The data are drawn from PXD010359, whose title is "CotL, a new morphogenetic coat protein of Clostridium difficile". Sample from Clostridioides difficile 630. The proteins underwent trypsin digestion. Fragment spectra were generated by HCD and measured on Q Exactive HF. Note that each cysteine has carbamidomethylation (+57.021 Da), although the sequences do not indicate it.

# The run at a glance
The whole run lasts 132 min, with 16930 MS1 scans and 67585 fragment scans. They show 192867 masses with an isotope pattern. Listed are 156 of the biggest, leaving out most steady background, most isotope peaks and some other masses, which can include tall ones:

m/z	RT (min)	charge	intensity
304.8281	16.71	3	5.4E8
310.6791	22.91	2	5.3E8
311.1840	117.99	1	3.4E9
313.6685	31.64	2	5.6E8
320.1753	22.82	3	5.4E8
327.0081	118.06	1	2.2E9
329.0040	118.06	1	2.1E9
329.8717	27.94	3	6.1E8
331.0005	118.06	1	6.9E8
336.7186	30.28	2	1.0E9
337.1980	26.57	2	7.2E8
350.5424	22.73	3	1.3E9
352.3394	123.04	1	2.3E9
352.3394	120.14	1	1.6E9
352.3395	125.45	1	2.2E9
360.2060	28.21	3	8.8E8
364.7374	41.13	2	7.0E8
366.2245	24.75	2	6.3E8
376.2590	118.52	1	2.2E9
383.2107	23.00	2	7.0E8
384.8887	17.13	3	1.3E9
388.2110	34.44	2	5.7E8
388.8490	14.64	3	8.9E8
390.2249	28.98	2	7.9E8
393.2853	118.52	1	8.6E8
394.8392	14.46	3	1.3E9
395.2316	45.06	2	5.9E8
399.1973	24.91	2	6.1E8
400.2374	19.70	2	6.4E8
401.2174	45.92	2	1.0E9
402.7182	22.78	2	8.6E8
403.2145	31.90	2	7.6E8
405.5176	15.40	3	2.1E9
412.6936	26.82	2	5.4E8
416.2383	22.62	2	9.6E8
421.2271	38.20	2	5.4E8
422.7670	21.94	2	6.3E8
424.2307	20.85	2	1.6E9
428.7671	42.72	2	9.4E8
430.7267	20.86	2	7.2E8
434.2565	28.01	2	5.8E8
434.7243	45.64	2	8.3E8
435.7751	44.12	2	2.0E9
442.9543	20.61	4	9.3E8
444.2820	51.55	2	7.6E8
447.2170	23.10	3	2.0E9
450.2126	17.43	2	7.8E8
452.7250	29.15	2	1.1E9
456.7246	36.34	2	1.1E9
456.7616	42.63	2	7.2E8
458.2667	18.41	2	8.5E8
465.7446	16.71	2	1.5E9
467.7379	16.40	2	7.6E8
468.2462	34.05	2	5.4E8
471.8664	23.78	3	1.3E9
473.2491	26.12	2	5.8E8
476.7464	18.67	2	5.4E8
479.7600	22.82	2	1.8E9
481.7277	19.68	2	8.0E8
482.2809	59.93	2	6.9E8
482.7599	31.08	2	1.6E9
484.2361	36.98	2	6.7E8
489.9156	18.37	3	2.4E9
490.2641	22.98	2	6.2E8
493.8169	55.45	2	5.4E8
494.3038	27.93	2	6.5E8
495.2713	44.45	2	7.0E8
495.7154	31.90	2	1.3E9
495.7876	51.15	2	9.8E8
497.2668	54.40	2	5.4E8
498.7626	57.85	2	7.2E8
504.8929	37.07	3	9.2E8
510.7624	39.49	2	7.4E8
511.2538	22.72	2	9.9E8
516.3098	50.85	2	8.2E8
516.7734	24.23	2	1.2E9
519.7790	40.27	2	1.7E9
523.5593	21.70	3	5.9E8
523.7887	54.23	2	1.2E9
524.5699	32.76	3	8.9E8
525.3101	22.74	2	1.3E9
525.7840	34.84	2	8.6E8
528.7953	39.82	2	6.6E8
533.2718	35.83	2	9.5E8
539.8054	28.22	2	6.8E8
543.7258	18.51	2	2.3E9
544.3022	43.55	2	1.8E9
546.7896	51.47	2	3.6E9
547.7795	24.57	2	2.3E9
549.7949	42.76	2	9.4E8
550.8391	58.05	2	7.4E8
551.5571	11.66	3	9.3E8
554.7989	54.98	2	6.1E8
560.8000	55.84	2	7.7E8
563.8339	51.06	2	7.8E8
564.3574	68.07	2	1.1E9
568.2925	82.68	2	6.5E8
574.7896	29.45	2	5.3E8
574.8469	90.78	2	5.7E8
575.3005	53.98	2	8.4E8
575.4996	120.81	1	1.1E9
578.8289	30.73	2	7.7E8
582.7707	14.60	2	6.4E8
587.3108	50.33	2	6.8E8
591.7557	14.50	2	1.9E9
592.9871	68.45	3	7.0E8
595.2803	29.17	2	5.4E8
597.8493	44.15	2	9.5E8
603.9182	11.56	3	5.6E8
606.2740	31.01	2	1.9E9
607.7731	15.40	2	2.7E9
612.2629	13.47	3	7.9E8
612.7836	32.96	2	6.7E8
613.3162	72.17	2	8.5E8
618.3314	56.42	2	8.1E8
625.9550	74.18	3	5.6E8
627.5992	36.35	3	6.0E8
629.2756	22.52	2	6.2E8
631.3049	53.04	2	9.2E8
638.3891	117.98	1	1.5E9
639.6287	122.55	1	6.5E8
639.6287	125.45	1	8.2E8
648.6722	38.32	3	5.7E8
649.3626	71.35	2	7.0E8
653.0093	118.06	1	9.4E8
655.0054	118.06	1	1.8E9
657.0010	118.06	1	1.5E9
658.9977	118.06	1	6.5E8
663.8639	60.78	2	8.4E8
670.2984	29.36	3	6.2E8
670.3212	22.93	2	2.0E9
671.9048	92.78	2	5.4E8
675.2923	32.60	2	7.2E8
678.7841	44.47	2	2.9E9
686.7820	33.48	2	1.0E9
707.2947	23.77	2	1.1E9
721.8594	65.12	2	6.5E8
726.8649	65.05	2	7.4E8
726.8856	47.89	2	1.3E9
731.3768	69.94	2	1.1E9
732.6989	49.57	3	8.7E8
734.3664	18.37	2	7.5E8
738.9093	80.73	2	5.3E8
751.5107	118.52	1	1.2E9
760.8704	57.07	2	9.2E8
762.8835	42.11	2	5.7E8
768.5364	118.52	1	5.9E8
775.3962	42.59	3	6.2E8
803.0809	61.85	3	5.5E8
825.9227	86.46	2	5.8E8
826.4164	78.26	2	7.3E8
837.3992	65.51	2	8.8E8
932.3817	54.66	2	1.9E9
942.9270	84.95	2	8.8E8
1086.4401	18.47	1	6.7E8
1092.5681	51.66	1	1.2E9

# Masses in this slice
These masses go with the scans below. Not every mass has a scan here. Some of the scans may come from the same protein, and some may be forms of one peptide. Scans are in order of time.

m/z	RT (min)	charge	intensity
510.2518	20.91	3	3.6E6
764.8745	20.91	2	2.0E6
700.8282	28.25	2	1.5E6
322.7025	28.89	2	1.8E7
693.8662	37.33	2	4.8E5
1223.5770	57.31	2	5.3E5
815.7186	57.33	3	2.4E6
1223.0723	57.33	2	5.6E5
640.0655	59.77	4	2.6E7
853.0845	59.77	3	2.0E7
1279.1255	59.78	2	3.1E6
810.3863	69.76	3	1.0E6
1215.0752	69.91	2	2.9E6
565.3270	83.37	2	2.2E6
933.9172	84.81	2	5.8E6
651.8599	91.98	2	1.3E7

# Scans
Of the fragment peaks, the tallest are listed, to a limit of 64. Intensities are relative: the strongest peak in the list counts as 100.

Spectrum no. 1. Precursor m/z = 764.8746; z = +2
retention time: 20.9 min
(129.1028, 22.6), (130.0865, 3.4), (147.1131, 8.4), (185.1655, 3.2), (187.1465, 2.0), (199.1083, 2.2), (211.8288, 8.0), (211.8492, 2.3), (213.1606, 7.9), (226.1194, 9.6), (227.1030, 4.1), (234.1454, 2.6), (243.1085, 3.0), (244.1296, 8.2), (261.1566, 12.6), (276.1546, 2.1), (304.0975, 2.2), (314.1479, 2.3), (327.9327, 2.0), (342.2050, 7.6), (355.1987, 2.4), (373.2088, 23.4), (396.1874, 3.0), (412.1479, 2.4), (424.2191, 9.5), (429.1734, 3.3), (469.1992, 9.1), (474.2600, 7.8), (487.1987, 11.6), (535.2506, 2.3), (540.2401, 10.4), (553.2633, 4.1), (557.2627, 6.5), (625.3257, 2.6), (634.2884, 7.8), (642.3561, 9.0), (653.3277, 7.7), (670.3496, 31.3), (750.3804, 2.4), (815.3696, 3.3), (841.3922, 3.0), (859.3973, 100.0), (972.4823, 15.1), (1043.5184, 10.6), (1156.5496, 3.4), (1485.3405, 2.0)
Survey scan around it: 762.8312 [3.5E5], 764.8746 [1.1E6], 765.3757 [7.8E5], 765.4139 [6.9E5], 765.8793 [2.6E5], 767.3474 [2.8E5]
Sequence: KDNQAIPQCTPEK - 99%
Peak labels: 129.1028 (y1-H2O), 130.0865 (y1-NH3), 147.1131 (y1), 199.1083 (internal TP), 226.1194 (b2-H2O), 227.1030 (b2-NH3), 243.1085 (internal NQ), 244.1296 (b2), 276.1546 (y2), 314.1479 (internal NQA), 355.1987 (y3-H2O), 373.2088 (y3), 429.1734 (internal DNQA), 469.1992 (b4-NH3), 474.2600 (y4), 487.1987 (internal PQCT), 540.2401 (b5-NH3), 557.2627 (b5), 634.2884 (y5), 642.3561 (a6), 653.3277 (b6-NH3), 670.3496 (b6), 750.3804 (b7-NH3), 841.3922 (y7-H2O), 859.3973 (y7), 972.4823 (y8), 1043.5184 (y9), 1156.5496 (b10)

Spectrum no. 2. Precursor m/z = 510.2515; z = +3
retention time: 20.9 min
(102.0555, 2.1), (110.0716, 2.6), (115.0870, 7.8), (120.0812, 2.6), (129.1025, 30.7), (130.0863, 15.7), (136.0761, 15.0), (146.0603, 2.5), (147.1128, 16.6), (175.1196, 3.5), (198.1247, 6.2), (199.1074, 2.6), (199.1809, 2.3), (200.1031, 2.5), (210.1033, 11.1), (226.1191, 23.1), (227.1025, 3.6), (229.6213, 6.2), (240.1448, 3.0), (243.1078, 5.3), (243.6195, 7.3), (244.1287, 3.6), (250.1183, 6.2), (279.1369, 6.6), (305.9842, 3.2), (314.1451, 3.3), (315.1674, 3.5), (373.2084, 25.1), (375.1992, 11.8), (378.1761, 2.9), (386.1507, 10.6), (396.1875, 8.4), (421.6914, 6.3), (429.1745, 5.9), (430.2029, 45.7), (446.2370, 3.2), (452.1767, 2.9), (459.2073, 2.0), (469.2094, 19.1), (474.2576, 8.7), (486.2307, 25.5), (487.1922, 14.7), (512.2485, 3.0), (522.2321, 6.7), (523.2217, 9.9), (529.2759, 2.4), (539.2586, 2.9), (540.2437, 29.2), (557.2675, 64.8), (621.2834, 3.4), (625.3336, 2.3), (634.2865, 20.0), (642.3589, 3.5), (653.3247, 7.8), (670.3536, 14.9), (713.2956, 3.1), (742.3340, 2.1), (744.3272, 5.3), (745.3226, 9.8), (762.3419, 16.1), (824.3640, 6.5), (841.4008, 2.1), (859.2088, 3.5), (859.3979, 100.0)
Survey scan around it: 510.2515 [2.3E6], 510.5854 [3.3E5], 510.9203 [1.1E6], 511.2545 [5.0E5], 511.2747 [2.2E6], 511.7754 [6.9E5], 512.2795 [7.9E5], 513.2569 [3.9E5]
Same neutral mass as scan 1, at another charge and at about the same time. The peaks in common include that scan's b2, b5, b6, y1, y3, y4, y5 and y7.
Sequence: KDNQAIPQCTPEK - 99%
Peak labels: 102.0555 (imm E), 129.1025 (y1-H2O), 130.0863 (y1-NH3), 147.1128 (y1), 199.1074 (internal TP), 200.1031 (internal QA), 226.1191 (b2-H2O), 227.1025 (b2-NH3), 243.1078 (internal NQ), 243.6195 (b4++), 244.1287 (b2), 279.1369 (b5++), 314.1451 (internal NQA), 373.2084 (y3), 375.1992 (b7-H2O++), 386.1507 (internal PQC), 421.6914 (y7-NH3++), 429.1745 (internal DNQA), 430.2029 (y7++), 469.2094 (b4-NH3), 474.2576 (y4), 486.2307 (b4), 529.2759 (a5), 539.2586 (b5-H2O), 540.2437 (b5-NH3), 557.2675 (b5), 634.2865 (y5), 642.3589 (a6), 653.3247 (b6-NH3), 670.3536 (b6), 713.2956 (internal PQCTPE), 744.3272 (y6-H2O), 745.3226 (y6-NH3), 762.3419 (y6), 859.3979 (y7)

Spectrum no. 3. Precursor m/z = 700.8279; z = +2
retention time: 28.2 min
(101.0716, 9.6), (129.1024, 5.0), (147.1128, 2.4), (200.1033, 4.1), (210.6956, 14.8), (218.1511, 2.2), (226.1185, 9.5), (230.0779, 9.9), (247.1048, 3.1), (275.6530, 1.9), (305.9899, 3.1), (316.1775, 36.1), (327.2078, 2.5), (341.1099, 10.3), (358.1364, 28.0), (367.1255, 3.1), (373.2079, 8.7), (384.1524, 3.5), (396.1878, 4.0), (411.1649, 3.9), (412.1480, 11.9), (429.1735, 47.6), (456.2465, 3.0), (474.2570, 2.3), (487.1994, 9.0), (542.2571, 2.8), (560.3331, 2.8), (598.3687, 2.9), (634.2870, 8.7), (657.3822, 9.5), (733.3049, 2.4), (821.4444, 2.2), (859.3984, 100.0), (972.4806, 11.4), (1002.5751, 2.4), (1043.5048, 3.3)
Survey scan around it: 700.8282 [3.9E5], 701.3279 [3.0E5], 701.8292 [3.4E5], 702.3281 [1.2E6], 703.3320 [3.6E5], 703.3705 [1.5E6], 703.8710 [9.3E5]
Compared with scan 2, this peptide measures about 128.09 Da lighter. The peaks in common include that scan's y1, y3, y4, y5 and y7. Moved by the same mass: scan 2's b4 to 358.1364 (b3 here), b5 to 429.1735 (b4 here), b6 to 542.2571 (b5 here).
Sequence: DNQAIPQCTPEK - 99%
Peak labels: 101.0716 (imm Q), 129.1024 (y1-H2O), 147.1128 (y1), 200.1033 (internal QA), 226.1185 (internal PQ), 230.0779 (b2), 341.1099 (b3-NH3), 358.1364 (b3), 373.2079 (y3), 411.1649 (b4-H2O), 412.1480 (b4-NH3), 429.1735 (b4), 456.2465 (y4-H2O), 474.2570 (y4), 487.1994 (internal PQCT), 542.2571 (b5), 634.2870 (y5), 859.3984 (y7), 972.4806 (y8)

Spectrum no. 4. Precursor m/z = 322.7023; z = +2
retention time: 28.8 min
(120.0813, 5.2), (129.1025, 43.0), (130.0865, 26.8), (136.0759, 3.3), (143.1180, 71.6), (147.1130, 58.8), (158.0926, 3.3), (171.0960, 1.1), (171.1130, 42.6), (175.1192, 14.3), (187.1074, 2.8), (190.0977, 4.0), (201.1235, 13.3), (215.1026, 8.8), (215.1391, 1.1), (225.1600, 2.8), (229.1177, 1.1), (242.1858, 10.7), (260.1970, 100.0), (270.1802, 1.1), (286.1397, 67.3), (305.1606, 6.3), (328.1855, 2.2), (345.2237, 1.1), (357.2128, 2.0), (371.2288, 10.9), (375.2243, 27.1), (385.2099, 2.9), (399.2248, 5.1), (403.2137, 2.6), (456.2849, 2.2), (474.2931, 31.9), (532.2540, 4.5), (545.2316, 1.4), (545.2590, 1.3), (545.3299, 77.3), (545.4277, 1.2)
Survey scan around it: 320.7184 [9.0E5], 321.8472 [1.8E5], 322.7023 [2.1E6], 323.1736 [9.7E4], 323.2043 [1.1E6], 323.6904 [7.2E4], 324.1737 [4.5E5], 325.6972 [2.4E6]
Sequence: no peptide assigned

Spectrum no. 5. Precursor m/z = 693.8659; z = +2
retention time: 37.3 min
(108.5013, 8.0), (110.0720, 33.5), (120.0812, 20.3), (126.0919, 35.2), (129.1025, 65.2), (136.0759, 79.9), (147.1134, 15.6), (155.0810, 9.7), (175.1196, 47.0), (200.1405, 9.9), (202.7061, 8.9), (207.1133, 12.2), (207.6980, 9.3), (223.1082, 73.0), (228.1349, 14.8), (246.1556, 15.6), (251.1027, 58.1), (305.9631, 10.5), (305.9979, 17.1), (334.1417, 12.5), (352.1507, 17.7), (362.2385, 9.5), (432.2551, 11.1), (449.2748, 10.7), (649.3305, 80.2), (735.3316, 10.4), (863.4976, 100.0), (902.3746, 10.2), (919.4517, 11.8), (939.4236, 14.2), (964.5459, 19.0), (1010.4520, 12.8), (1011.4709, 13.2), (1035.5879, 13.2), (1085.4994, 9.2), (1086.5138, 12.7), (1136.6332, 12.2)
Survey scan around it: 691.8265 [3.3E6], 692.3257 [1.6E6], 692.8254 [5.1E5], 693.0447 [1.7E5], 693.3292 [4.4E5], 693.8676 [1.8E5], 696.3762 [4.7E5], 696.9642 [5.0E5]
Sequence: SYTATPGFISSKK - 99%
Peak labels: 120.0812 (imm F), 129.1025 (y1-H2O), 136.0759 (imm Y), 147.1134 (y1), 155.0810 (internal PG), 223.1082 (a2), 251.1027 (b2), 334.1417 (b3-H2O), 352.1507 (b3), 362.2385 (y3), 432.2551 (y8++), 449.2748 (y4), 863.4976 (y8), 964.5459 (y9), 1035.5879 (y10), 1136.6332 (y11)

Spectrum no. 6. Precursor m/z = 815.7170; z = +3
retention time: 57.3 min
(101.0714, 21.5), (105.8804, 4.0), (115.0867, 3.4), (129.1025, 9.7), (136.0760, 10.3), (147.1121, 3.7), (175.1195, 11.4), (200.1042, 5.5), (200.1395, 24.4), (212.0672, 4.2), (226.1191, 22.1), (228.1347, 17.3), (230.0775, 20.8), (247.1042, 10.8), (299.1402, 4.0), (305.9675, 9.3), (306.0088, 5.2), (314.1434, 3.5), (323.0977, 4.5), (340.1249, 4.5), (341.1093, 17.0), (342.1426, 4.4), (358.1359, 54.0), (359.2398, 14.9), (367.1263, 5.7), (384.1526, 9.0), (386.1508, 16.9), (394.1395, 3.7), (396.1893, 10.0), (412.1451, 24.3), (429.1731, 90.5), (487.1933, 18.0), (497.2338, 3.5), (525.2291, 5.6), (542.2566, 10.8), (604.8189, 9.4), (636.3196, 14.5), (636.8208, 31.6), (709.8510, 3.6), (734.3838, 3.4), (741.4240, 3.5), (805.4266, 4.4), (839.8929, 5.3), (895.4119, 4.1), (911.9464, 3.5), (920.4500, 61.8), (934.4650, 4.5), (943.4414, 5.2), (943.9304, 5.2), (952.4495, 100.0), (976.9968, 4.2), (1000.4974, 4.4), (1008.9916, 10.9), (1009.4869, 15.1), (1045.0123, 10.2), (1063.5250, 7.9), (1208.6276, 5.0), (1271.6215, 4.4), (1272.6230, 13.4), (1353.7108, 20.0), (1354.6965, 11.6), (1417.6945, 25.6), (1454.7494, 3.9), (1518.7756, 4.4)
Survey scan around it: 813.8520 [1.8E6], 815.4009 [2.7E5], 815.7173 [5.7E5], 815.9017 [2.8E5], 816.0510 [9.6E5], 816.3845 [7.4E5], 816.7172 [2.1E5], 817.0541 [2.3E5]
Against scan 3, the neutral mass is about 1044.49 Da heavier. Recurring here: that scan's b2, b3, b4 and b5. Shifted by that mass: that scan's y3 to 1417.6945 (y12 here).
Sequence: DNQAIPQCTPEKEEAIM(+15.99)DALR - 99%
Peak labels: 101.0714 (imm Q), 175.1195 (y1), 200.1042 (internal QA), 212.0672 (b2-H2O), 226.1191 (internal PQ), 230.0775 (b2), 314.1434 (internal NQA), 340.1249 (b3-H2O), 341.1093 (b3-NH3), 358.1359 (b3), 359.2398 (y3), 386.1508 (internal PQC), 412.1451 (b4-NH3), 429.1731 (b4), 525.2291 (b5-NH3), 542.2566 (b5), 734.3838 (y6), 741.4240 (y7-CH4SO), 805.4266 (y7), 839.8929 (y14++), 895.4119 (y15-NH3++), 920.4500 (y16-CH4SO++), 934.4650 (y8), 943.4414 (y16-H2O++), 943.9304 (y16-NH3++), 952.4495 (y16++), 976.9968 (y17-CH4SO++), 1008.9916 (y17++), 1009.4869 (y17++ isotope), 1353.7108 (y12-CH4SO), 1417.6945 (y12), 1454.7494 (y13-CH4SO)

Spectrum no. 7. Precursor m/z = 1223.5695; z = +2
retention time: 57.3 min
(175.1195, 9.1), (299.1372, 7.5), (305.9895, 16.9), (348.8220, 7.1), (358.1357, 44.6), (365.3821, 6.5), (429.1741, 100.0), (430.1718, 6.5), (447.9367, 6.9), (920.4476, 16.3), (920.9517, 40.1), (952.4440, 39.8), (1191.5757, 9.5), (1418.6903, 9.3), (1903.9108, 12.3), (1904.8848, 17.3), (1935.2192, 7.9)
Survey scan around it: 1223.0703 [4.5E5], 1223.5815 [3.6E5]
Sequence: DNQAIPQCTPEKEEAIM(+15.99)DALR isolated at M+1 - 60%
Peak labels: 175.1195 (y1), 358.1357 (b3), 429.1741 (b4), 920.4476 (y16-CH4SO++), 920.9517 (y16-CH4SO++ isotope), 952.4440 (y16++), 1903.9108 (y16)

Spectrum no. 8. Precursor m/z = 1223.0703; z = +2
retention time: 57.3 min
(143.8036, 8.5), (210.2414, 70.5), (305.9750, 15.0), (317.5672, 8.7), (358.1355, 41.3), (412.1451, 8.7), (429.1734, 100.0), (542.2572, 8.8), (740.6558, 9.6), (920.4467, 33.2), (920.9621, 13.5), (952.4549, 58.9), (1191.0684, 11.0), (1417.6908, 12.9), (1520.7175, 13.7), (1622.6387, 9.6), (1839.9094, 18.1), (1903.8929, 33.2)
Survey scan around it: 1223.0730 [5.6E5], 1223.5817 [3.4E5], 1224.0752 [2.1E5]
The same neutral mass as scan 6, in a different charge state and at about the same time. Recurring here: scan 6's b3, b4, b5, y12 and y16++.
Sequence: DNQAIPQCTPEKEEAIM(+15.99)DALR - 60%
Peak labels: 358.1355 (b3), 412.1451 (b4-NH3), 429.1734 (b4), 542.2572 (b5), 920.4467 (y16-CH4SO++), 952.4549 (y16++), 1191.0684 (precursor-CH4SO++), 1417.6908 (y12), 1903.8929 (y16)

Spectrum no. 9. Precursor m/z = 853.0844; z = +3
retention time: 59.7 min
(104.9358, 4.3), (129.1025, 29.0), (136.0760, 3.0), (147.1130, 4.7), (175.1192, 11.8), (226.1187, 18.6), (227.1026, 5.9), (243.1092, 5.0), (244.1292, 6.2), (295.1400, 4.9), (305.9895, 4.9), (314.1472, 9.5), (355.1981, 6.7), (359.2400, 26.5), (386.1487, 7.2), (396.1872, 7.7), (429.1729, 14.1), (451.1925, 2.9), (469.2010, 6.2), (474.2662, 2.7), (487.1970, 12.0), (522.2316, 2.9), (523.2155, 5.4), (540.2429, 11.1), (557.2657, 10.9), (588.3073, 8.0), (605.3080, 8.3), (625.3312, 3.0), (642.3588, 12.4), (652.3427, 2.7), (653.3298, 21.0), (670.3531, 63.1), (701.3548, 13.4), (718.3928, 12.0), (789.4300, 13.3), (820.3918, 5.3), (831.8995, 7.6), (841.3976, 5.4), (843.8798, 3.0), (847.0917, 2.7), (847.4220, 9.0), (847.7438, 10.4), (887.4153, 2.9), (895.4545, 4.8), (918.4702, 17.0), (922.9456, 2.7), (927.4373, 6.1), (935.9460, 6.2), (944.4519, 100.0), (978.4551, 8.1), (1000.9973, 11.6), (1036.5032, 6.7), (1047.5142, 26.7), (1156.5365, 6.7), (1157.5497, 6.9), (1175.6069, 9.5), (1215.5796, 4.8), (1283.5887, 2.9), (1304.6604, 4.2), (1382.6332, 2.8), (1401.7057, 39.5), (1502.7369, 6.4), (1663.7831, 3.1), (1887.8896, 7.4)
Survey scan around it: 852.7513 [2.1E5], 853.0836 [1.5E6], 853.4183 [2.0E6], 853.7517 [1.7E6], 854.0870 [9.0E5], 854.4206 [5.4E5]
Against scan 1, the neutral mass is about 1028.50 Da heavier. Shared peaks include that scan's b2, b5, b6 and b10. Moved by the same mass: scan 1's y1 to 1175.6069 (y10 here), y2 to 1304.6604 (y11 here), y3 to 1401.7057 (y12 here), y4 to 1502.7369 (y13 here), y7 to 1887.8896 (y16 here).
Sequence: KDNQAIPQCTPEKEEAIMDALR - 99%
Peak labels: 175.1192 (y1), 226.1187 (b2-H2O), 227.1026 (b2-NH3), 243.1092 (internal NQ), 244.1292 (b2), 314.1472 (internal NQA), 355.1981 (internal PEK), 359.2400 (y3), 386.1487 (internal PQC), 429.1729 (internal DNQA), 469.2010 (b4-NH3), 474.2662 (y4), 487.1970 (internal PQCT), 540.2429 (b5-NH3), 557.2657 (b5), 588.3073 (y10++), 605.3080 (y5), 642.3588 (a6), 652.3427 (b6-H2O), 653.3298 (b6-NH3), 670.3531 (b6), 701.3548 (y12++), 718.3928 (y6), 789.4300 (y7), 820.3918 (b14++), 831.8995 (y14++), 847.0917 (precursor-H2O+++), 887.4153 (y15-NH3++), 895.4545 (b8), 918.4702 (y8), 935.9460 (y16-NH3++), 944.4519 (y16++), 1000.9973 (y17++), 1036.5032 (y18++), 1047.5142 (y9), 1156.5365 (b10), 1157.5497 (y20++), 1175.6069 (y10), 1304.6604 (y11), 1382.6332 (b12), 1401.7057 (y12), 1502.7369 (y13), 1887.8896 (y16)

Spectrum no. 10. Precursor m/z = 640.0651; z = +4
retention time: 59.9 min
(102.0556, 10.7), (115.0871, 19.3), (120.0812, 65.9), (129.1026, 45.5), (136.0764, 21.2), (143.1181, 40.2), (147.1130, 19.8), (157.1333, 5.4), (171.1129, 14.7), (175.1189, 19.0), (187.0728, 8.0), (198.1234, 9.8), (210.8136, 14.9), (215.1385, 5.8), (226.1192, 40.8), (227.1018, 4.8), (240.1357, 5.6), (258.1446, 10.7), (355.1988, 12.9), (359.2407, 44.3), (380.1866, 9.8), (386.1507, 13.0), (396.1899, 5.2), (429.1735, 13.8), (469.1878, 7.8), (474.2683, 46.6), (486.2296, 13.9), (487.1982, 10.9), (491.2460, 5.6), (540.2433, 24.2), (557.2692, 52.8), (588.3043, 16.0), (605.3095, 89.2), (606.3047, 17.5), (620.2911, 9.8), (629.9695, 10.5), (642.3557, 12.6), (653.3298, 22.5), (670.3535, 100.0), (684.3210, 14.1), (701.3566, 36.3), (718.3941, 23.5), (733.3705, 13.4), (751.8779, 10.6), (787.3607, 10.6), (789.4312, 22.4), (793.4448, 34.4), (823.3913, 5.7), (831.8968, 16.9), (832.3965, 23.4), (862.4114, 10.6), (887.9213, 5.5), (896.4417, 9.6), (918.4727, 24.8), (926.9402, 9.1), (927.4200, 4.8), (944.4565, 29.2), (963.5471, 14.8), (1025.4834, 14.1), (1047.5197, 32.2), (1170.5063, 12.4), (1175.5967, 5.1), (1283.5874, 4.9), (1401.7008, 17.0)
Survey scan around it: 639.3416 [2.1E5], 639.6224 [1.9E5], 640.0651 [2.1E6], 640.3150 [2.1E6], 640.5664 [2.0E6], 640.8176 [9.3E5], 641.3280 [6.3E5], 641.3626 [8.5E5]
The same neutral mass as scan 9, in a different charge state and at about the same time. The peaks in common include scan 9's y7, y8, y9, y10++, y12, y12++, y14++ and y16++.
Sequence: KDNQAIPQCTPEKEEAIMDALR - 99%
Peak labels: 102.0556 (imm E), 175.1189 (y1), 187.0728 (internal DA), 226.1192 (b2-H2O), 227.1018 (b2-NH3), 240.1357 (internal EK-H2O), 258.1446 (internal EK), 355.1988 (internal PEK), 359.2407 (y3), 386.1507 (internal PQC), 429.1735 (internal DNQA), 474.2683 (y4), 486.2296 (b4), 487.1982 (internal PQCT), 540.2433 (b5-NH3), 557.2692 (b5), 588.3043 (y10++), 605.3095 (y5), 629.9695 (y16+++), 642.3557 (a6), 653.3298 (b6-NH3), 670.3535 (b6), 684.3210 (internal PEKEEA), 701.3566 (y12++), 718.3941 (y6), 751.8779 (y13++), 789.4312 (y7), 823.3913 (y14-NH3++), 831.8968 (y14++), 832.3965 (y14++ isotope), 918.4727 (y8), 944.4565 (y16++), 1047.5197 (y9), 1401.7008 (y12)

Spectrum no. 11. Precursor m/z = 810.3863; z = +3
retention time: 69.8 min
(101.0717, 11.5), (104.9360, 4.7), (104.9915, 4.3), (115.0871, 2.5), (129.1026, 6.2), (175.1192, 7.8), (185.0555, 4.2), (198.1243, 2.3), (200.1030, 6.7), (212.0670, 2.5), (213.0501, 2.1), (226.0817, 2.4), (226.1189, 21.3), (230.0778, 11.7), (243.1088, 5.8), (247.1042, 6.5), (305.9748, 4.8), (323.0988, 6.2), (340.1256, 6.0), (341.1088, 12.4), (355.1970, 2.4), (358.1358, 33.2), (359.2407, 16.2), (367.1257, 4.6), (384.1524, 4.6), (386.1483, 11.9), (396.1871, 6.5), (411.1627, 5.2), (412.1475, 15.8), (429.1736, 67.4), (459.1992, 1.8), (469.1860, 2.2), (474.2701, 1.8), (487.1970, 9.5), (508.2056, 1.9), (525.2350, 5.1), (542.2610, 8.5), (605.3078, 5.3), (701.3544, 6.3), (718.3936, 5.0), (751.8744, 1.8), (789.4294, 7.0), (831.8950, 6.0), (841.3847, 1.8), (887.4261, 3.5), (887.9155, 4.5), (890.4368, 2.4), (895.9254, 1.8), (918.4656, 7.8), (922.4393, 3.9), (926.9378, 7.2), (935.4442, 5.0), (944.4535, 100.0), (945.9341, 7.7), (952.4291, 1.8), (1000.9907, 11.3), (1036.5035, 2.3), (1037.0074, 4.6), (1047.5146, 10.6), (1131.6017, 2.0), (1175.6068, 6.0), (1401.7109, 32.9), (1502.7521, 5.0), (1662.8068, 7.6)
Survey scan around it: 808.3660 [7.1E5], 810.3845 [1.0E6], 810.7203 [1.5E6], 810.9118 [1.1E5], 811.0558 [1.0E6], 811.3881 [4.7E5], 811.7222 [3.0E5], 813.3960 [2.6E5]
Relative to scan 6, the neutral mass is about 15.99 Da lighter. Shared peaks include that scan's b2, b3, b4, b5, y1 and y3. Shifted by that mass, divided by the ion's charge: that scan's y6 to 718.3936, y7 to 789.4294, y8 to 918.4656, y12 to 1401.7109, y14++ to 831.8950.
Sequence: DNQAIPQCTPEKEEAIMDALR - 99%
Peak labels: 101.0717 (imm Q), 175.1192 (y1), 198.1243 (internal PQ-CO), 200.1030 (internal QA), 212.0670 (b2-H2O), 213.0501 (b2-NH3), 226.1189 (internal PQ), 230.0778 (b2), 243.1088 (internal NQ), 340.1256 (b3-H2O), 341.1088 (b3-NH3), 355.1970 (internal PEK), 358.1358 (b3), 359.2407 (y3), 386.1483 (internal PQC), 411.1627 (b4-H2O), 412.1475 (b4-NH3), 429.1736 (b4), 474.2701 (y4), 487.1970 (internal PQCT), 525.2350 (b5-NH3), 542.2610 (b5), 605.3078 (y5), 701.3544 (y12++), 718.3936 (y6), 751.8744 (y13++), 789.4294 (y7), 831.8950 (y14++), 895.9254 (y15++), 918.4656 (y8), 935.4442 (y16-H2O++), 944.4535 (y16++), 1000.9907 (y17++), 1036.5035 (y18++), 1037.0074 (y18++ isotope), 1047.5146 (y9), 1175.6068 (y10), 1401.7109 (y12), 1502.7521 (y13), 1662.8068 (y14)

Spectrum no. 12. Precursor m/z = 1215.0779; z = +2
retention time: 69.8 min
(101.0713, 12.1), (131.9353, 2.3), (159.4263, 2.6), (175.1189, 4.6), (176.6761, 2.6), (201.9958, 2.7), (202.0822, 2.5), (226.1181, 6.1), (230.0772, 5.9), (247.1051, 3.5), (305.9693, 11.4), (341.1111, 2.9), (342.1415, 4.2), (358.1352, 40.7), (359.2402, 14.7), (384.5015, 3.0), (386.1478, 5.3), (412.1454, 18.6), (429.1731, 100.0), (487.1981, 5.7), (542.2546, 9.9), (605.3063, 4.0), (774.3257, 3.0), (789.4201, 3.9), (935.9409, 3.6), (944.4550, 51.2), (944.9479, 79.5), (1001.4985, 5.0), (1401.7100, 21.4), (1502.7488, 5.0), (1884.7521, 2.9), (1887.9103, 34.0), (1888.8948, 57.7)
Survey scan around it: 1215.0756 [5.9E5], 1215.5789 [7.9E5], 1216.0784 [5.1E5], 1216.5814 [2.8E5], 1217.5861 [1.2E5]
The same neutral mass as scan 11, at another charge and at about the same time. Shared peaks include that scan's b5, y1, y3, y5, y7, y12, y13 and y16++.
Sequence: DNQAIPQCTPEKEEAIMDALR - 99%
Peak labels: 101.0713 (imm Q), 175.1189 (y1), 202.0822 (a2), 226.1181 (internal PQ), 230.0772 (b2), 341.1111 (b3-NH3), 358.1352 (b3), 359.2402 (y3), 386.1478 (internal PQC), 412.1454 (b4-NH3), 429.1731 (b4), 487.1981 (internal PQCT), 542.2546 (b5), 605.3063 (y5), 789.4201 (y7), 935.9409 (y16-NH3++), 944.4550 (y16++), 1401.7100 (y12), 1502.7488 (y13), 1887.9103 (y16)

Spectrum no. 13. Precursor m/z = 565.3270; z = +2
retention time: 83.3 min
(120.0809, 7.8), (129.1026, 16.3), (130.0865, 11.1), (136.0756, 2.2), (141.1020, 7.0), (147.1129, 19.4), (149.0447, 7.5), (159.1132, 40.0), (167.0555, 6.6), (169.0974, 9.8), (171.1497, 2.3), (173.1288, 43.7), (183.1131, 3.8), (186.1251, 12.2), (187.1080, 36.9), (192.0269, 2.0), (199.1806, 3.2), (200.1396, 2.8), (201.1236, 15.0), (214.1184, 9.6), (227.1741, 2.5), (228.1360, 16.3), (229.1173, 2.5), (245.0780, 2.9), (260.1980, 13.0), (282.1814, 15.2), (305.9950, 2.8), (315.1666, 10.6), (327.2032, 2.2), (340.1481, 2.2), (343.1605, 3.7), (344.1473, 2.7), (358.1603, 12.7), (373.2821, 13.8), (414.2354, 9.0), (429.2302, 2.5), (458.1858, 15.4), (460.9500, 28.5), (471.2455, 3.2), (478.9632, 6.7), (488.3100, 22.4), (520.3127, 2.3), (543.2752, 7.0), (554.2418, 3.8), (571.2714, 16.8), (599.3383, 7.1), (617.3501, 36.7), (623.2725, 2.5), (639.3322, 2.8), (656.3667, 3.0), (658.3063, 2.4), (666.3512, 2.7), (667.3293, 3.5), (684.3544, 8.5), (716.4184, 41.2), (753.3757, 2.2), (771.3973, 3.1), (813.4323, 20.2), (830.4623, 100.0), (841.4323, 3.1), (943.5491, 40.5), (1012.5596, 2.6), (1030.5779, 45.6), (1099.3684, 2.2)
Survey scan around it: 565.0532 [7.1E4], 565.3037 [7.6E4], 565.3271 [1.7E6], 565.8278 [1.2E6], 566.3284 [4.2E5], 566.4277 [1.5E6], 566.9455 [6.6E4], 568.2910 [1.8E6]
Sequence: VSINVEDLLK - 99%
Peak labels: 129.1026 (y1-H2O), 130.0865 (y1-NH3), 147.1129 (y1), 159.1132 (a2), 169.0974 (b2-H2O), 173.1288 (internal SI-CO), 183.1131 (internal SI-H2O), 186.1251 (internal NV-CO), 187.1080 (b2), 199.1806 (internal LL-CO), 200.1396 (internal IN-CO), 201.1236 (internal SI), 214.1184 (internal NV), 227.1741 (internal LL), 228.1360 (internal IN), 229.1173 (internal VE), 245.0780 (internal ED), 260.1980 (y2), 282.1814 (b3-H2O), 315.1666 (internal SIN), 327.2032 (internal INV), 340.1481 (internal EDL-H2O), 343.1605 (internal NVE), 344.1473 (internal VED), 358.1603 (internal EDL), 373.2821 (y3), 414.2354 (b4), 458.1858 (internal NVED), 471.2455 (internal EDLL), 488.3100 (y4), 599.3383 (y5-H2O), 617.3501 (y5), 716.4184 (y6), 813.4323 (y7-NH3), 830.4623 (y7), 943.5491 (y8), 1012.5596 (y9-H2O), 1030.5779 (y9)

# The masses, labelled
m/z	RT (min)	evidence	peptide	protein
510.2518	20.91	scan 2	KDNQAIPQCTPEK	Cell surface protein (A0A381IAG4)
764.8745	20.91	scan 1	KDNQAIPQCTPEK	Cell surface protein (A0A381IAG4)
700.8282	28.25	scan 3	DNQAIPQCTPEK	Cell surface protein (A0A381IAG4)
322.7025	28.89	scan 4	unassigned	-
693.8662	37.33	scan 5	SYTATPGFISSKK	fliM
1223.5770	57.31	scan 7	DNQAIPQCTPEKEEAIM(+15.99)DALR isolated at M+1 (uncertain)	Cell surface protein (A0A381IAG4), if the peptide is right
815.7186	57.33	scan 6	DNQAIPQCTPEKEEAIM(+15.99)DALR	Cell surface protein (A0A381IAG4)
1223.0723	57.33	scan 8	DNQAIPQCTPEKEEAIM(+15.99)DALR (uncertain)	Cell surface protein (A0A381IAG4), if the peptide is right
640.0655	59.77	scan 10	KDNQAIPQCTPEKEEAIMDALR	Cell surface protein (A0A381IAG4)
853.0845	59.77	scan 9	KDNQAIPQCTPEKEEAIMDALR	Cell surface protein (A0A381IAG4)
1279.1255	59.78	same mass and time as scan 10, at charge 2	KDNQAIPQCTPEKEEAIMDALR	Cell surface protein (A0A381IAG4)
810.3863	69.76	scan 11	DNQAIPQCTPEKEEAIMDALR	Cell surface protein (A0A381IAG4)
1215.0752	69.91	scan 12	DNQAIPQCTPEKEEAIMDALR	Cell surface protein (A0A381IAG4)
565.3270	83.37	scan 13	VSINVEDLLK	fliM
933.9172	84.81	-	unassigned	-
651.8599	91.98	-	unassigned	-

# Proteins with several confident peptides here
- Scans 1, 2, 3, 6, 9, 10, 11 and 12: 4 peptides of Cell surface protein (NCTC13307_02391, A0A381IAG4). These scans cover residues 487-508 of its 513 residues. Scans 7 and 8 may belong here too.
- Scans 5 and 13: 2 peptides of Flagellar motor switch protein FliM (fliM, Q18D13). These scans cover residues 234-243 and 269-281 of its 293 residues.